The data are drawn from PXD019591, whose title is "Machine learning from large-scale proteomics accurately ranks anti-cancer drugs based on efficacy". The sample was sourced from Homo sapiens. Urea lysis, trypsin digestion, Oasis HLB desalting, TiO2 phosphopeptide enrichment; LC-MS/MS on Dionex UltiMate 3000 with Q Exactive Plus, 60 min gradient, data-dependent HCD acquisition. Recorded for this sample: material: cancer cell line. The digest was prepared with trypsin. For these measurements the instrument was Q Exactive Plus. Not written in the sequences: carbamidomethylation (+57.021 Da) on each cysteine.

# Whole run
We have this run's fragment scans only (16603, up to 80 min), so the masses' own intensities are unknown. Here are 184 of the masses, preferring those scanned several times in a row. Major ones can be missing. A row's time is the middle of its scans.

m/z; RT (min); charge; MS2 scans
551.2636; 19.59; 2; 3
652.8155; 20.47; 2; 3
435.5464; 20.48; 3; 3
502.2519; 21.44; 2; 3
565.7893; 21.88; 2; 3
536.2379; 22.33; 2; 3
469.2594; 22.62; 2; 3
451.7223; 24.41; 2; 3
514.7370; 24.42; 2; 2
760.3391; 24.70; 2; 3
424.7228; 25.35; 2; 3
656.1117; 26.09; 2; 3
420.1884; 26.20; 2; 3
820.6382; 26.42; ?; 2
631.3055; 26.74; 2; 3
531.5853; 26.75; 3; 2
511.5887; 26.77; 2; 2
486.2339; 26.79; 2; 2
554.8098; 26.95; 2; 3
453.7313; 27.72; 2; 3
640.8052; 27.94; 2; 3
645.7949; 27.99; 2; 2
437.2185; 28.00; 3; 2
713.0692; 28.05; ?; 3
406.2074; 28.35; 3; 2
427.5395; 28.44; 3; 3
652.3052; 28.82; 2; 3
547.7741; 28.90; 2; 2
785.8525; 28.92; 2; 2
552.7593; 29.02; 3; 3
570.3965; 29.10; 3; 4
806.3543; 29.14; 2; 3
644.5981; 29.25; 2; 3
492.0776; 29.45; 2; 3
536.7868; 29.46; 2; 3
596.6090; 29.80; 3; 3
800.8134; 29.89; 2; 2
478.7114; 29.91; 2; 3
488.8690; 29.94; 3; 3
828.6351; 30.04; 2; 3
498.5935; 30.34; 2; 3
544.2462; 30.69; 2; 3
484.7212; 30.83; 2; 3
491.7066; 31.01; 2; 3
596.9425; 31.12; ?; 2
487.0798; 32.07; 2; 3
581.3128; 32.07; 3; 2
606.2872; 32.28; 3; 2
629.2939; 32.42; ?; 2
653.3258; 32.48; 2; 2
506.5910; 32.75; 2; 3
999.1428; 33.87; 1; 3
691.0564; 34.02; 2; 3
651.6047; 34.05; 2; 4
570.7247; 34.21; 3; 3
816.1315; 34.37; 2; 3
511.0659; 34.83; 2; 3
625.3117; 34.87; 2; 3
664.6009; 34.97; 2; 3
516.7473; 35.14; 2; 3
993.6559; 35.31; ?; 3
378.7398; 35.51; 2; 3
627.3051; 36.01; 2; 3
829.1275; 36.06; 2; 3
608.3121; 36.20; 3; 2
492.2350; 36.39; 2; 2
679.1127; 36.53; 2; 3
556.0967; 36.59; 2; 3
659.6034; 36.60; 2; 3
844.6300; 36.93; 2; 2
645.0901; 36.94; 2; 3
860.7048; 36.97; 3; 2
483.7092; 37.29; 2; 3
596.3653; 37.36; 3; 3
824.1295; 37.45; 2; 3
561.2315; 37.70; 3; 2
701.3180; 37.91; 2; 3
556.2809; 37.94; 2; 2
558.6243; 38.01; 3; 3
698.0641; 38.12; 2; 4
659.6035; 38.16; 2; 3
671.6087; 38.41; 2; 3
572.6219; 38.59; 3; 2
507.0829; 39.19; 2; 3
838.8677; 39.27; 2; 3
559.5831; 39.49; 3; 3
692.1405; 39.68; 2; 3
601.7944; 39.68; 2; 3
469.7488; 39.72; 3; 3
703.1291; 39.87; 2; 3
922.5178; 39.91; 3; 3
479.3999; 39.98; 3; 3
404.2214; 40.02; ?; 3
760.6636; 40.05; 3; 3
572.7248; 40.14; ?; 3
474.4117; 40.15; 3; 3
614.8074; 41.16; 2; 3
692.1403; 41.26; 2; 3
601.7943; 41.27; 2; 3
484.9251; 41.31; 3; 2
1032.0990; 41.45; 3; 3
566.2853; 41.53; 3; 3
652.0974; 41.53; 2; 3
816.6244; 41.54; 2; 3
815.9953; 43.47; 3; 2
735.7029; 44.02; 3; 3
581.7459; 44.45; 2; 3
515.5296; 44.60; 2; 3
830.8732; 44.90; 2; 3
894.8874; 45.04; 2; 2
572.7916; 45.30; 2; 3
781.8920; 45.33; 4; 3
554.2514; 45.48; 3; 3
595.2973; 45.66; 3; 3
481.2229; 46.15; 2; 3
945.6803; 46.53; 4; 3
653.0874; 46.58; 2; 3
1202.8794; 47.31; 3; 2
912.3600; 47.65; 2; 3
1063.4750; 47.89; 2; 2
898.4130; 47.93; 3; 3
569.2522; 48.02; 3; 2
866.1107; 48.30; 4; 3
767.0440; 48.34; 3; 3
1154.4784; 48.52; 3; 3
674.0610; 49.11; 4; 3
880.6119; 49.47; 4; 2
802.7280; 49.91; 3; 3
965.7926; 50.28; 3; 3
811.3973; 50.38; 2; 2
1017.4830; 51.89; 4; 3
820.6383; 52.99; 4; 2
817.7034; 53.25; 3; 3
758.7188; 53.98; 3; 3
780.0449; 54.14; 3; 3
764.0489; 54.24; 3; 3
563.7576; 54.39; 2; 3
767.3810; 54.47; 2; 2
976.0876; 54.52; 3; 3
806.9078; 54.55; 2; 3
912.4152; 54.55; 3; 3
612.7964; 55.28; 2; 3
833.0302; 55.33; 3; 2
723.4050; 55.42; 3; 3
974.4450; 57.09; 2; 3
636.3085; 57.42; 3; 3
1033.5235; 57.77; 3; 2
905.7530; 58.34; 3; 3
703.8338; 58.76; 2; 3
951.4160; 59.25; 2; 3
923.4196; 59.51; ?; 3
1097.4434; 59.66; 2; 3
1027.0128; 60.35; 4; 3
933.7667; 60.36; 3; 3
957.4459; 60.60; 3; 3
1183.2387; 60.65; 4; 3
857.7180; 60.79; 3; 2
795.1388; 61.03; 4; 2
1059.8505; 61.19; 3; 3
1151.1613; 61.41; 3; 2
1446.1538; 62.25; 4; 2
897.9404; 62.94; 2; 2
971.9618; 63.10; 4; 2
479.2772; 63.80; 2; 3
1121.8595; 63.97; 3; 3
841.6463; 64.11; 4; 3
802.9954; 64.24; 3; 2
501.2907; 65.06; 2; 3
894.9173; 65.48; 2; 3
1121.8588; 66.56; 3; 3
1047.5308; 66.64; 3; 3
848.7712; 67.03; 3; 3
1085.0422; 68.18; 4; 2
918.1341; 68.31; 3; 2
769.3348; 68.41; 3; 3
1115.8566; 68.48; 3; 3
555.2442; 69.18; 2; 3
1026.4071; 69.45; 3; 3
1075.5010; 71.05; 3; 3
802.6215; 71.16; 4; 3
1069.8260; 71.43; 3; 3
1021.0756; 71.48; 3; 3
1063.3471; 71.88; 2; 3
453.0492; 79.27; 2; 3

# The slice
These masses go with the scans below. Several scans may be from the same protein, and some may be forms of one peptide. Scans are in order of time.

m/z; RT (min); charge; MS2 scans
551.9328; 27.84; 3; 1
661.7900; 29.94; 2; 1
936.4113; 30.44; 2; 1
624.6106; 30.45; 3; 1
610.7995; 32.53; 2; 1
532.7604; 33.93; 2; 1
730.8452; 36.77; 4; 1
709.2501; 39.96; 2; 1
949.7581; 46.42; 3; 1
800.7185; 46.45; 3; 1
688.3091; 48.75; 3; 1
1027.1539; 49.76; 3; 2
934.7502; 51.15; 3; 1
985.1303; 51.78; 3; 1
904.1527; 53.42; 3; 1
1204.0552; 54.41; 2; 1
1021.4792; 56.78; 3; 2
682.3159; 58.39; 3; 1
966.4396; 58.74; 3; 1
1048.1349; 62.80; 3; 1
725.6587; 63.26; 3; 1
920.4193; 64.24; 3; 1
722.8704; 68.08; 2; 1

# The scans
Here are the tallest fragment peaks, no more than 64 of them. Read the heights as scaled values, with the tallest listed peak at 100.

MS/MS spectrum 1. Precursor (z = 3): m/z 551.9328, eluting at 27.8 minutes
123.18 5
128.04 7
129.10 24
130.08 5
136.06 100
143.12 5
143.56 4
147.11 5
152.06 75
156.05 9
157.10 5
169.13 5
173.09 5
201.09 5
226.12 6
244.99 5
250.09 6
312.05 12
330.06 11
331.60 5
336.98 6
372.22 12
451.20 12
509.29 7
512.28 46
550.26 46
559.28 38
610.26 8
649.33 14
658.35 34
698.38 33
Peak assignments: 129.10 y(1)-H2O | 130.08 y(1)-NH3 | 147.11 y(1) | 226.12 b(2)-NH3 | 372.22 y(3) | 512.28 y(5)-H3PO4 | 559.28 b(6) | 610.26 y(5) | 658.35 b(7) | 698.38 y(7)-H3PO4
Peptide: KNGSTAVAESVAS[+79.9663]PQK (fairly high)
Protein: TP53-binding protein 1 (TP53BP1, Q12888)

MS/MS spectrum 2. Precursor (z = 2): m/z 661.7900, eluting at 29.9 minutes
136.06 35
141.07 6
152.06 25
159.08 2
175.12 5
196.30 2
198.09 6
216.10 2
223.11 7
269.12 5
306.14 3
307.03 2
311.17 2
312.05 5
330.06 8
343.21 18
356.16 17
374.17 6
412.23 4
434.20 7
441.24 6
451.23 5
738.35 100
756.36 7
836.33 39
Peak assignments: 141.07 b(2)-H2O | 159.08 b(2) | 175.12 y(1) | 198.09 internal-QS-H2O | 216.10 internal-QS | 269.12 b(3)-H2O | 343.21 y(3) | 356.16 b(4)-H2O | 374.17 b(4) | 412.23 y(4)-H3PO4 | 738.35 y(7)-H3PO4 | 836.33 y(7)
Peptide: GTQSIPNDS[+79.9663]PAR (high)
Protein: Coordinator of PRMT5 and differentiation stimulator (COPRS, Q9NQ92)

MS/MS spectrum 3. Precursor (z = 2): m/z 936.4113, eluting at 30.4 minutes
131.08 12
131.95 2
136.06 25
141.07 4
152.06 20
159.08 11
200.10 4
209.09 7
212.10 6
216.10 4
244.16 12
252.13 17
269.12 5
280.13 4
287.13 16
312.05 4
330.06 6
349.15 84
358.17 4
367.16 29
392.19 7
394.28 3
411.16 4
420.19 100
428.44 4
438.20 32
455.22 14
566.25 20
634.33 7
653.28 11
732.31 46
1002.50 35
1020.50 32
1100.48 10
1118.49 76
Peak assignments: 131.08 internal-AS-CO | 141.07 internal-AS-H2O | 159.08 internal-AS | 200.10 internal-AQ | 209.09 b(2) | 216.10 internal-QS | 244.16 y(2) | 252.13 a(3) | 269.12 internal-SAQ-H2O | 280.13 b(3) | 287.13 internal-SAQ | 349.15 b(4)-H2O | 358.17 internal-ASAQ | 367.16 b(4) | 411.16 y(3) | 420.19 b(5)-H2O | 438.20 b(5) | 455.22 internal-PASAQ | 566.25 b(6) | 634.33 y(6)-H3PO4 | 653.28 b(7) | 732.31 y(6) | 1020.50 y(10)-H3PO4 | 1100.48 y(10)-H2O | 1118.49 y(10)
Peptide: [-17.0265]-QPASAQSTPSTTPHSS[+79.9663]PK (fairly high)
Protein: Putative monooxygenase p33MONOX (KIAA1191, Q96A73)

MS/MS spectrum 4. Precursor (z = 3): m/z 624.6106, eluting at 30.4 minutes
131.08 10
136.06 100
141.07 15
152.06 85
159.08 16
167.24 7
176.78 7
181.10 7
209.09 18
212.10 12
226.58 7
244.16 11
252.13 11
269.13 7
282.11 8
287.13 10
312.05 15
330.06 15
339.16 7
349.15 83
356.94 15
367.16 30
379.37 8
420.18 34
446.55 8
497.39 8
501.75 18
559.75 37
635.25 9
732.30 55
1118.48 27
Same neutral mass as scan 3, in a different charge state and at about the same time. Recurring here: that scan's b(2), b(4), y(2), y(6) and y(10).
Peak assignments: 131.08 internal-AS-CO | 141.07 internal-AS-H2O | 159.08 internal-AS | 181.10 a(2) | 209.09 b(2) | 244.16 y(2) | 252.13 a(3) | 287.13 internal-SAQ | 339.16 a(4) | 349.15 b(4)-H2O | 367.16 b(4) | 420.18 b(5)-H2O | 559.75 y(10) 2+ | 635.25 y(5) | 732.30 y(6) | 1118.48 y(10)
Peptide: [-17.0265]-QPASAQSTPSTTPHSS[+79.9663]PK (medium); or [-17.0265]-QPASAQSTPSTTPHS[+79.9663]SPK (very low)
Positional isomers that this scan does not fully resolve.
Protein: Putative monooxygenase p33MONOX (KIAA1191, Q96A73)

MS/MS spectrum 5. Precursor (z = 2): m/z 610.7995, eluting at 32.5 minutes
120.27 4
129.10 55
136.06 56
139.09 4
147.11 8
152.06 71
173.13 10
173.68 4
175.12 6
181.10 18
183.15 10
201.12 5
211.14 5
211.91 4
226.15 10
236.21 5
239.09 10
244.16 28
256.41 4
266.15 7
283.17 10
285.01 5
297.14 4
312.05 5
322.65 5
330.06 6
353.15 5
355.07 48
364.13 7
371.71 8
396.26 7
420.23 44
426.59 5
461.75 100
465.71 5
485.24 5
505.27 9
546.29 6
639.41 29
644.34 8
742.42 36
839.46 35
Peak assignments: 129.10 y(1)-H2O | 147.11 y(1) | 173.13 a(2) | 201.12 b(2) | 226.15 y(2)-H2O | 244.16 y(2) | 364.13 b(3)-H2O | 371.71 y(7) 2+ | 420.23 y(8) 2+ | 461.75 y(9)-H3PO4 2+ | 505.27 y(10)-H3PO4 2+ | 546.29 y(5) | 839.46 y(8)
Peptide: IST[+79.9663]PPVSSQPK (high)
Protein: WW domain-containing adapter protein with coiled-coil (WAC, Q9BTA9)

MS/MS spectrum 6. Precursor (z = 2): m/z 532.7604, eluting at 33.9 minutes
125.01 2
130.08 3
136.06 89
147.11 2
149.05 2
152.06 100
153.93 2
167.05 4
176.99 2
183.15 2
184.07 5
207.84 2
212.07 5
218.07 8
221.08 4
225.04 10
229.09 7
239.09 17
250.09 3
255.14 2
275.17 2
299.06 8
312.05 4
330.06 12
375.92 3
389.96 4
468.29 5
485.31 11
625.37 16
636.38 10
Peak assignments: 130.08 y(1)-NH3 | 147.11 y(1) | 212.07 b(2)-NH3 | 229.09 b(2) | 275.17 y(2) | 485.31 y(4) | 625.37 y(6)-H3PO4
Peptide: NNLGT[+79.9663]PLQK (fairly high)
Protein: G patch domain-containing protein 8 (GPATCH8, Q9UKJ3)

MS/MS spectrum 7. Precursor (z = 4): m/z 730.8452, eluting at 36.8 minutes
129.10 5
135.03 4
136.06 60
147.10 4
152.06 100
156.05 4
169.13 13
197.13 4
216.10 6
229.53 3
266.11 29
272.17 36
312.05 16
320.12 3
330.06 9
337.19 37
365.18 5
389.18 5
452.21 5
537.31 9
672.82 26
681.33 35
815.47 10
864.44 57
Peak assignments: 266.11 b(3) | 272.17 y(2) | 337.19 a(4) | 365.18 b(4) | 452.21 b(5) | 537.31 y(5)-H3PO4 | 864.44 y(16)-H3PO4 2+
Peptide: [-17.0265]-QGPVSQSATQQPVTADKQQGHEPVS[+79.9663]PR (low)
Protein: WW domain-containing adapter protein with coiled-coil (WAC, Q9BTA9), if the peptide is right

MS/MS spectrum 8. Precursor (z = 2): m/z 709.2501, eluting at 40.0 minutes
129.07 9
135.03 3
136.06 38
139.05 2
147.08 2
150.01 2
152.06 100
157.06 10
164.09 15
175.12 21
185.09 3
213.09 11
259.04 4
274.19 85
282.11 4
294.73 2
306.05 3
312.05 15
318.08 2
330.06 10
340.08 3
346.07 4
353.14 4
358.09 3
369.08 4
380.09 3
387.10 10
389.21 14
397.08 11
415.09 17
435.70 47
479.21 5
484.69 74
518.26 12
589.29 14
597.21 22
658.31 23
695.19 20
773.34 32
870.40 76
Peak assignments: 175.12 y(1) | 185.09 internal-SP | 213.09 internal-PD | 274.19 y(2) | 380.09 internal-PDS[+79.9663] | 389.21 y(3) | 435.70 y(8)-H3PO4 2+ | 479.21 y(9)-H3PO4 2+ | 484.69 y(8) 2+ | 518.26 y(4) | 589.29 y(5) | 658.31 y(6)-H3PO4 | 695.19 internal-PDS[+79.9663]AED | 773.34 y(7)-H3PO4 | 870.40 y(8)-H3PO4
Peptide: CDSSPDS[+79.9663]AEDVR (high)
Protein: Alpha-2-HS-glycoprotein (AHSG, P12763, Bos taurus), a common contaminant

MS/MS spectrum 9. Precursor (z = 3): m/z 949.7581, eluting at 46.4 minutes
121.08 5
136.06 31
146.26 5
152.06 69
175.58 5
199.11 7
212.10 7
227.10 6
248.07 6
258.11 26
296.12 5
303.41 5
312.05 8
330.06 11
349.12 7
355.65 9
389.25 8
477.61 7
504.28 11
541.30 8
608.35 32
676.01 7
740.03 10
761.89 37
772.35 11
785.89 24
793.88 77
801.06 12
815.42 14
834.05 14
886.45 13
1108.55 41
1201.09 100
Peak assignments: 248.07 b(2) | 349.12 b(3) | 389.25 y(3) | 504.28 y(4) | 815.42 y(7) | 886.45 y(8) | 1201.09 y(22)-H3PO4 2+
Peptide: SCTPS[+79.9663]PDQISHRASLEDAPVDDLTR (low); or SCTPSPDQISHRAS[+79.9663]LEDAPVDDLTR (very low); or SCTPSPDQIS[+79.9663]HRASLEDAPVDDLTR (very low)
Positional isomers that this scan does not fully resolve.
Protein: Zinc finger CCCH-type antiviral protein 1 (ZC3HAV1, Q7Z2W4)

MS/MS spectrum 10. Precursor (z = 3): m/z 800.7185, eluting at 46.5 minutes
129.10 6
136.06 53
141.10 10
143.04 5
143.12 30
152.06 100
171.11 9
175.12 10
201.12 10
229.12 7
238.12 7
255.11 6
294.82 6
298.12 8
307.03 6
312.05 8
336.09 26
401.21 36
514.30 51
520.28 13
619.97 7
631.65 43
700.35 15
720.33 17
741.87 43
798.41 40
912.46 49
Peak assignments: 143.12 a(2) | 171.11 b(2) | 175.12 y(1) | 201.12 internal-DI-CO | 229.12 internal-DI | 336.09 internal-PAS[+79.9663] | 401.21 y(3) | 514.30 y(4) | 520.28 y(9) 2+ | 720.33 y(20) 3+ | 741.87 y(14) 2+ | 798.41 y(15) 2+ | 912.46 y(17) 2+
Peptide: GIAPAS[+79.9663]PMLGNASNPNKADIPER (fairly high)
Protein: MAP/microtubule affinity-regulating kinase 3 (MARK3, P27448)

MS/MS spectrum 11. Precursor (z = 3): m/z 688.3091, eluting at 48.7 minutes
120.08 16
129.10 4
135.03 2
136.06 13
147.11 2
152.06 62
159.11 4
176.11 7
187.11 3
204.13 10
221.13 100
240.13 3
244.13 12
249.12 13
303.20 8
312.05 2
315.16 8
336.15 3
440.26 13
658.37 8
Peak assignments: 120.08 F immonium | 129.10 y(1)-H2O | 147.11 y(1) | 187.11 y(2)-NH3 | 204.13 y(2) | 221.13 a(2) | 244.13 internal-SGV | 249.12 b(2) | 303.20 y(3) | 315.16 internal-SGVA | 336.15 b(3) | 440.26 y(4) | 658.37 y(6)
Peptide: TFSGVASVESSS[+79.9663]GEAFHVGK (very low); or TFSGVASVES[+79.9663]SSGEAFHVGK (very low); or TFSGVASVESS[+79.9663]SGEAFHVGK (very low); or TFSGVAS[+79.9663]VESSSGEAFHVGK (very low)
Positional isomers that this scan does not fully resolve.
Protein: Alpha-2-HS-glycoprotein (AHSG, P12763, Bos taurus), a common contaminant

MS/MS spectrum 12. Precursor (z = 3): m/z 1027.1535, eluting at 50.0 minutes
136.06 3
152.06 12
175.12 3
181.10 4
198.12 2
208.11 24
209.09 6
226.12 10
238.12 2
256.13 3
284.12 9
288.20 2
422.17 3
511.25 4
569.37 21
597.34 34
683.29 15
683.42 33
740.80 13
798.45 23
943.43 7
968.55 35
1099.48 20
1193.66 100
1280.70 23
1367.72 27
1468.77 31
Peak assignments: 175.12 y(1) | 198.12 a(2) | 208.11 b(2)-H2O | 209.09 b(2)-NH3 | 226.12 b(2) | 238.12 internal-PGT-H2O | 256.13 internal-PGT | 284.12 internal-PGE | 288.20 y(2) | 511.25 internal-PQGLD | 569.37 y(5) | 597.34 y(11) 2+ | 683.42 y(6) | 740.80 b(14)-H2O 2+ | 798.45 y(7) | 943.43 b(9)-H2O | 968.55 y(9) | 1193.66 y(11) | 1280.70 y(12) | 1367.72 y(13) | 1468.77 y(14)
Peptide: QPPGTQQSHSS[+79.9663]PGEITSSPQGLDNPALLR (low); or QPPGTQQS[+79.9663]HSSPGEITSSPQGLDNPALLR (very low); or QPPGT[+79.9663]QQSHSSPGEITSSPQGLDNPALLR (very low); or QPPGTQQSHS[+79.9663]SPGEITSSPQGLDNPALLR (very low)
Positional isomers that this scan does not fully resolve.
Protein: Protein DDI1 homolog 2 (DDI2, Q5TDH0)

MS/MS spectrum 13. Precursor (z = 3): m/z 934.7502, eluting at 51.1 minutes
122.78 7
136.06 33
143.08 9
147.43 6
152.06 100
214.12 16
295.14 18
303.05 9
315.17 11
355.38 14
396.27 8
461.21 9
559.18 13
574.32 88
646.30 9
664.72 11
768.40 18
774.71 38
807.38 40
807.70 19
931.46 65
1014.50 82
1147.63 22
Peak assignments: 143.08 b(2) | 214.12 b(3) | 768.40 y(15) 2+ | 931.46 y(19) 2+ | 1014.50 y(21)-H3PO4 2+
Peptide: AAAAPGAS[+79.9663]PS[+79.9663]PGGDAAWSEAGPGPRPLAR (low)
Protein: DNA mismatch repair protein Msh6 (MSH6, P52701), if the peptide is right

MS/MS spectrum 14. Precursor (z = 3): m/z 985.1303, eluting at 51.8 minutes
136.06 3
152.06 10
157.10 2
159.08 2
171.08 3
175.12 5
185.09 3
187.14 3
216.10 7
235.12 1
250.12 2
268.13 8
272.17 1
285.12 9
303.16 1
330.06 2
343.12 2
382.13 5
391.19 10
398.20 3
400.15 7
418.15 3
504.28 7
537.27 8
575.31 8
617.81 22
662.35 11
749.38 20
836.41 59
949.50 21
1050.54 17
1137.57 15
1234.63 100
Peak assignments: 157.10 internal-PS-CO | 159.08 internal-SA | 175.12 y(1) | 185.09 internal-PS | 216.10 b(2) | 235.12 internal-PH | 285.12 b(3)-H3PO4 | 391.19 y(3) | 398.20 b(4)-H3PO4 | 504.28 y(4) | 617.81 y(12) 2+ | 662.35 y(6) | 749.38 y(7) | 836.41 y(8) | 949.50 y(9) | 1050.54 y(10) | 1137.57 y(11) | 1234.63 y(12)
Peptide: SQS[+79.9663]LPHSATVTLGGTSDPSTLSSSALSER (very low); or SQSLPHS[+79.9663]ATVTLGGTSDPSTLSSSALSER (very low); or SQSLPHSATVT[+79.9663]LGGTSDPSTLSSSALSER (very low); or SQSLPHSAT[+79.9663]VTLGGTSDPSTLSSSALSER (very low)
Positional isomers that this scan does not fully resolve.
Protein: TBC1 domain family member 22A (TBC1D22A, Q8WUA7), if the peptide is right

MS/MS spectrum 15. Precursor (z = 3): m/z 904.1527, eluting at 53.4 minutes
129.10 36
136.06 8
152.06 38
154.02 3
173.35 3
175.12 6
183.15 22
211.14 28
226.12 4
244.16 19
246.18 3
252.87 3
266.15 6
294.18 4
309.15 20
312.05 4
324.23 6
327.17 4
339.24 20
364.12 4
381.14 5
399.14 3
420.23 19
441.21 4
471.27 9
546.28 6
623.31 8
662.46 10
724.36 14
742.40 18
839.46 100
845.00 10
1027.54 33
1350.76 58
Relative to scan 5, the neutral mass is about 1489.85 Da heavier. The peaks in common include scan 5's y(2), y(5), y(8) and y(8) 2+.
Peak assignments: 129.10 y(1)-H2O | 183.15 internal-PI-CO | 211.14 internal-PI | 226.12 internal-PQ | 244.16 y(2) | 294.18 internal-PPV | 309.15 internal-PQT-H2O | 324.23 internal-PLI | 327.17 internal-PQT | 339.24 internal-PIK | 364.12 b(3)-H2O | 420.23 y(8) 2+ | 441.21 internal-PQTN | 546.28 y(5) | 662.46 internal-PIKPLI | 724.36 b(7)-H3PO4 | 742.40 y(7) | 839.46 y(8) | 845.00 y(16) 2+ | 1027.54 y(10) | 1350.76 y(13)
Peptide: IST[+79.9663]PQTNTVPIKPLISTPPVSSQPK (low); or IS[+79.9663]TPQTNTVPIKPLISTPPVSSQPK (very low)
Positional isomers that this scan does not fully resolve.
Protein: WW domain-containing adapter protein with coiled-coil (WAC, Q9BTA9)

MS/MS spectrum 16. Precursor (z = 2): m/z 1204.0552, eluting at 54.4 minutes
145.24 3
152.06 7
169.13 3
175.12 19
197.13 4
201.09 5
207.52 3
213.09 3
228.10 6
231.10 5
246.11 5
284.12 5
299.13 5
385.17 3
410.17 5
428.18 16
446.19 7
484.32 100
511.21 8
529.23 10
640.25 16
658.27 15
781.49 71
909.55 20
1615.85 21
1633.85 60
Peak assignments: 169.13 internal-PV-CO | 175.12 y(1) | 197.13 internal-PV | 201.09 internal-AE | 213.09 internal-ET-H2O | 228.10 b(3)-H2O | 231.10 internal-ET | 246.11 b(3) | 299.13 b(4)-H2O | 428.18 b(5)-H2O | 446.19 b(5) | 484.32 y(4) | 529.23 b(6)-H2O | 658.27 b(7)-H2O | 781.49 y(7) | 909.55 y(8) | 1633.85 y(15)-H3PO4
Peptide: SGTAETEPVEQDSS[+79.9663]QPSLPLVR (low); or SGTAETEPVEQDS[+79.9663]SQPSLPLVR (low)
Positional isomers that this scan does not fully resolve.
Protein: TP53-binding protein 1 (TP53BP1, Q12888)

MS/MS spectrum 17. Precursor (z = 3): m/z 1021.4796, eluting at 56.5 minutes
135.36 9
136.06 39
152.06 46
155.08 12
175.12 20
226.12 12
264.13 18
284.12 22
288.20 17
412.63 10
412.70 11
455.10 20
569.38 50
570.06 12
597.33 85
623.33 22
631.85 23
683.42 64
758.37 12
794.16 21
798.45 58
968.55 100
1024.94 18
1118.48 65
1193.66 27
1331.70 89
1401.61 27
Peak assignments: 155.08 internal-PG | 175.12 y(1) | 226.12 internal-PQ | 284.12 internal-PGE | 288.20 y(2) | 569.38 y(5) | 597.33 y(11) 2+ | 631.85 y(12)-H3PO4 2+ | 683.42 y(6) | 798.45 y(7) | 968.55 y(9) | 1118.48 b(11) | 1193.66 y(11) | 1401.61 b(14)
Peptide: [-17.0265]-QPPGTQQSHSSPGEITSS[+79.9663]PQGLDNPALLR (medium); or [-17.0265]-QPPGTQQSHSSPGEITS[+79.9663]SPQGLDNPALLR (very low); or [-17.0265]-QPPGTQQSHSSPGEIT[+79.9663]SSPQGLDNPALLR (very low)
Positional isomers that this scan does not fully resolve.
Protein: Protein DDI1 homolog 2 (DDI2, Q5TDH0)

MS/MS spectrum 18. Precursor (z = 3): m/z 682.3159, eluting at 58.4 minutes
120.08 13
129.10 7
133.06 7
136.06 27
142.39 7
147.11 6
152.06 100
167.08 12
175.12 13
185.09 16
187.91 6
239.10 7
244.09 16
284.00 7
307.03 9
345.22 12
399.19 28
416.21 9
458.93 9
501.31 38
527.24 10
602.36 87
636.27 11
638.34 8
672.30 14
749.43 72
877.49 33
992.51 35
Peak assignments: 120.08 F immonium | 167.08 internal-PS-H2O | 175.12 y(1) | 185.09 internal-PS | 244.09 internal-DQ | 345.22 y(3) | 399.19 internal-PSVD | 501.31 y(5) | 527.24 internal-PSVDQ | 602.36 y(6) | 638.34 y(12) 2+ | 672.30 b(8)-H3PO4 | 749.43 y(7) | 877.49 y(8) | 992.51 y(9)
Peptide: GSGSQSS[+79.9663]VPSVDQFTGVGIR (very low); or GSGS[+79.9663]QSSVPSVDQFTGVGIR (very low); or GSGSQS[+79.9663]SVPSVDQFTGVGIR (very low); or GS[+79.9663]GSQSSVPSVDQFTGVGIR (very low)
Positional isomers that this scan does not fully resolve.
Protein: Structural maintenance of chromosomes protein 3 (SMC3, Q9UQE7)

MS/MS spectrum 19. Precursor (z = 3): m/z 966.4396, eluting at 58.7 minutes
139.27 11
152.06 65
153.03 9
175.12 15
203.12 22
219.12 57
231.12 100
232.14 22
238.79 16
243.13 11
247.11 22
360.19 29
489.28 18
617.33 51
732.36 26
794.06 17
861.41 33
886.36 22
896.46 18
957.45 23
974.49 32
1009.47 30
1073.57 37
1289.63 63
Peak assignments: 175.12 y(1) | 203.12 a(2) | 219.12 internal-M[+15.9949]V-CO | 231.12 b(2) | 232.14 y(2) | 247.11 internal-M[+15.9949]V | 489.28 y(4) | 617.33 y(5) | 732.36 y(6) | 861.41 y(7) | 974.49 y(8) | 1009.47 y(18) 2+ | 1073.57 y(9) | 1289.63 y(11)
Peptide: MVIQGPSS[+79.9663]PQGEAM[+15.9949]VTDVLEDQKEGR (medium); or MVIQGPS[+79.9663]SPQGEAM[+15.9949]VTDVLEDQKEGR (very low); or M[+15.9949]VIQGPS[+79.9663]SPQGEAMVTDVLEDQKEGR (very low)
Positional isomers that this scan does not fully resolve.
Protein: TP53-binding protein 1 (TP53BP1, Q12888)

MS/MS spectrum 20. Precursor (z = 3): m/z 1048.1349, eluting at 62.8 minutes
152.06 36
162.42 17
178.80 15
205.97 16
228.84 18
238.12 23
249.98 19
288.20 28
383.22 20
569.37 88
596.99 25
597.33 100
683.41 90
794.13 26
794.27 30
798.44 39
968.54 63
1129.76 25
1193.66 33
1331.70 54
Peak assignments: 288.20 y(2) | 569.37 y(5) | 597.33 y(11) 2+ | 683.41 y(6) | 798.44 y(7) | 968.54 y(9) | 1193.66 y(11)
Peptide: [-17.0265]-QPPGTQQSHSS[+79.9663]PGEITSS[+79.9663]PQGLDNPALLR (very low); or [-17.0265]-QPPGTQQSHS[+79.9663]S[+79.9663]PGEITSSPQGLDNPALLR (very low); or [-17.0265]-QPPGTQQS[+79.9663]HSS[+79.9663]PGEITSSPQGLDNPALLR (very low)
Positional isomers that this scan does not fully resolve.
Protein: Protein DDI1 homolog 2 (DDI2, Q5TDH0), if the peptide is right

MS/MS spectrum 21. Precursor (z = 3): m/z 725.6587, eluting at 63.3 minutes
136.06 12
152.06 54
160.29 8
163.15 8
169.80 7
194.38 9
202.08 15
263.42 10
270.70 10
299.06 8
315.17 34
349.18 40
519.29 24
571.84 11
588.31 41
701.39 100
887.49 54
Peak assignments: 202.08 b(2) | 315.17 b(3) | 349.18 y(3) | 519.29 y(5) | 588.31 y(6)-H3PO4 | 701.39 y(7)-H3PO4 | 887.49 y(9)-H3PO4
Peptide: NSLLAGGDDDTMSVIS[+79.9663]GISSR (fairly high)
Protein: Cohesin subunit SA-2 (STAG2, Q8N3U4)

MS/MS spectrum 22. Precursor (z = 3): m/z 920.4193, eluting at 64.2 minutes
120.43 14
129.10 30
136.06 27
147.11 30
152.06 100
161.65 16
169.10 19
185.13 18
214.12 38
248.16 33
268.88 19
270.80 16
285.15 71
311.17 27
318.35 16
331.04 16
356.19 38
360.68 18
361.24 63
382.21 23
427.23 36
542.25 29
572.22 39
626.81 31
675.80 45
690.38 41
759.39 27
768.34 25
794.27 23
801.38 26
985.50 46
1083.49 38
Peak assignments: 129.10 y(1)-H2O | 147.11 y(1) | 169.10 internal-AP | 185.13 internal-AL | 214.12 b(3) | 248.16 y(2) | 285.15 b(4) | 356.19 b(5) | 361.24 y(3) | 427.23 b(6) | 542.25 y(9) 2+ | 675.80 y(12)-H3PO4 2+ | 690.38 y(6) | 759.39 y(7)-H3PO4 | 801.38 b(10) | 985.50 b(12) | 1083.49 y(9)
Peptide: AAAAAAAATMALAAPSS[+79.9663]PTPES[+79.9663]PTMLTK (low); or AAAAAAAATMALAAPSSPT[+79.9663]PES[+79.9663]PTMLTK (very low); or AAAAAAAAT[+79.9663]MALAAPSSPTPES[+79.9663]PTMLTK (very low); or AAAAAAAATMALAAPS[+79.9663]SPTPES[+79.9663]PTMLTK (very low)
Positional isomers that this scan does not fully resolve.
Protein: Inner centromere protein (INCENP, Q9NQS7)

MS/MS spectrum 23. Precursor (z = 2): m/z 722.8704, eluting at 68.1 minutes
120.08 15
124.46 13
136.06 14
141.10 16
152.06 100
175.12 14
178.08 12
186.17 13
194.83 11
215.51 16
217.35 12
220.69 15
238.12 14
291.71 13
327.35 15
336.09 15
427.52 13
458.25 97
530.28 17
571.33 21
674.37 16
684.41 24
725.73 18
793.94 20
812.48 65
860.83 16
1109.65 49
Peak assignments: 141.10 a(2) | 175.12 y(1) | 238.12 b(3)-H3PO4 | 336.09 b(3) | 458.25 y(3) | 571.33 y(4) | 684.41 y(5) | 812.48 y(6) | 1109.65 y(9)
Peptide: PAS[+79.9663]PSLQLLPWR (high)
Protein: RelA-associated inhibitor (PPP1R13L, Q8WUF5)

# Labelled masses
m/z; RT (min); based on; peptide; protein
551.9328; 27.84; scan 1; KNGSTAVAESVAS[+79.9663]PQK; TP53BP1
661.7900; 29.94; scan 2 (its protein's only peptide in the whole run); GTQSIPNDS[+79.9663]PAR; COPRS (rests on one peptide)
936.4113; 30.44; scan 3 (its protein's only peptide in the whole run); [-17.0265]-QPASAQSTPSTTPHSS[+79.9663]PK; KIAA1191 (rests on one peptide)
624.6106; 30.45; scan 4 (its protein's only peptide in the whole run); [-17.0265]-QPASAQSTPSTTPHSS[+79.9663]PK (site uncertain); KIAA1191 (rests on one peptide)
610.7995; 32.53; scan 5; IST[+79.9663]PPVSSQPK; WAC
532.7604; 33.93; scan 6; NNLGT[+79.9663]PLQK; GPATCH8
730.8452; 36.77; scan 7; [-17.0265]-QGPVSQSATQQPVTADKQQGHEPVS[+79.9663]PR (uncertain); WAC, if the peptide is right
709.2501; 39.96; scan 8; CDSSPDS[+79.9663]AEDVR; AHSG of Bos taurus, a contaminant
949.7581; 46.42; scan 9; SCTPS[+79.9663]PDQISHRASLEDAPVDDLTR (site uncertain); ZC3HAV1
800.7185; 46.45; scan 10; GIAPAS[+79.9663]PMLGNASNPNKADIPER; MARK3
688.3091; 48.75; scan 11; TFSGVASVESSS[+79.9663]GEAFHVGK (site uncertain); AHSG of Bos taurus, a contaminant
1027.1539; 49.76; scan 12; QPPGTQQSHSS[+79.9663]PGEITSSPQGLDNPALLR (site uncertain); DDI2
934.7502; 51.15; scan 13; AAAAPGAS[+79.9663]PS[+79.9663]PGGDAAWSEAGPGPRPLAR (uncertain); MSH6, if the peptide is right
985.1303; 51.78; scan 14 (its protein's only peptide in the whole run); SQS[+79.9663]LPHSATVTLGGTSDPSTLSSSALSER (only a guess); TBC1D22A, if the peptide is right (rests on one peptide)
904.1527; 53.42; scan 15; IST[+79.9663]PQTNTVPIKPLISTPPVSSQPK (site uncertain); WAC
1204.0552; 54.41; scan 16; SGTAETEPVEQDSS[+79.9663]QPSLPLVR (site uncertain); TP53BP1
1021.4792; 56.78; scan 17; [-17.0265]-QPPGTQQSHSSPGEITSS[+79.9663]PQGLDNPALLR (site uncertain); DDI2
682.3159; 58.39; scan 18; GSGSQSS[+79.9663]VPSVDQFTGVGIR (site uncertain); SMC3
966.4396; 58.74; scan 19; MVIQGPSS[+79.9663]PQGEAM[+15.9949]VTDVLEDQKEGR (site uncertain); TP53BP1
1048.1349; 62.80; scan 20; [-17.0265]-QPPGTQQSHSS[+79.9663]PGEITSS[+79.9663]PQGLDNPALLR (only a guess); DDI2, if the peptide is right
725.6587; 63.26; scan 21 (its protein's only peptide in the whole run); NSLLAGGDDDTMSVIS[+79.9663]GISSR; STAG2 (rests on one peptide)
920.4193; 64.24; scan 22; AAAAAAAATMALAAPSS[+79.9663]PTPES[+79.9663]PTMLTK (site uncertain); INCENP
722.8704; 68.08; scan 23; PAS[+79.9663]PSLQLLPWR; PPP1R13L

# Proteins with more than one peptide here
- Scans 1, 16 and 19: 3 peptides of TP53-binding protein 1 (TP53BP1, Q12888). These scans cover residues 818-839, 1016-1031 and 1107-1132 of its 1972 residues.
- Scans 5 and 15: 2 peptides of WW domain-containing adapter protein with coiled-coil (WAC, Q9BTA9). These scans cover residues 455-479 of its 647 residues. Scan 7 may belong here too.
- Scans 8 and 11: 2 peptides of Alpha-2-HS-glycoprotein (AHSG, P12763, Bos taurus), a common contaminant. These scans cover residues 132-143 and 314-333 of its 359 residues.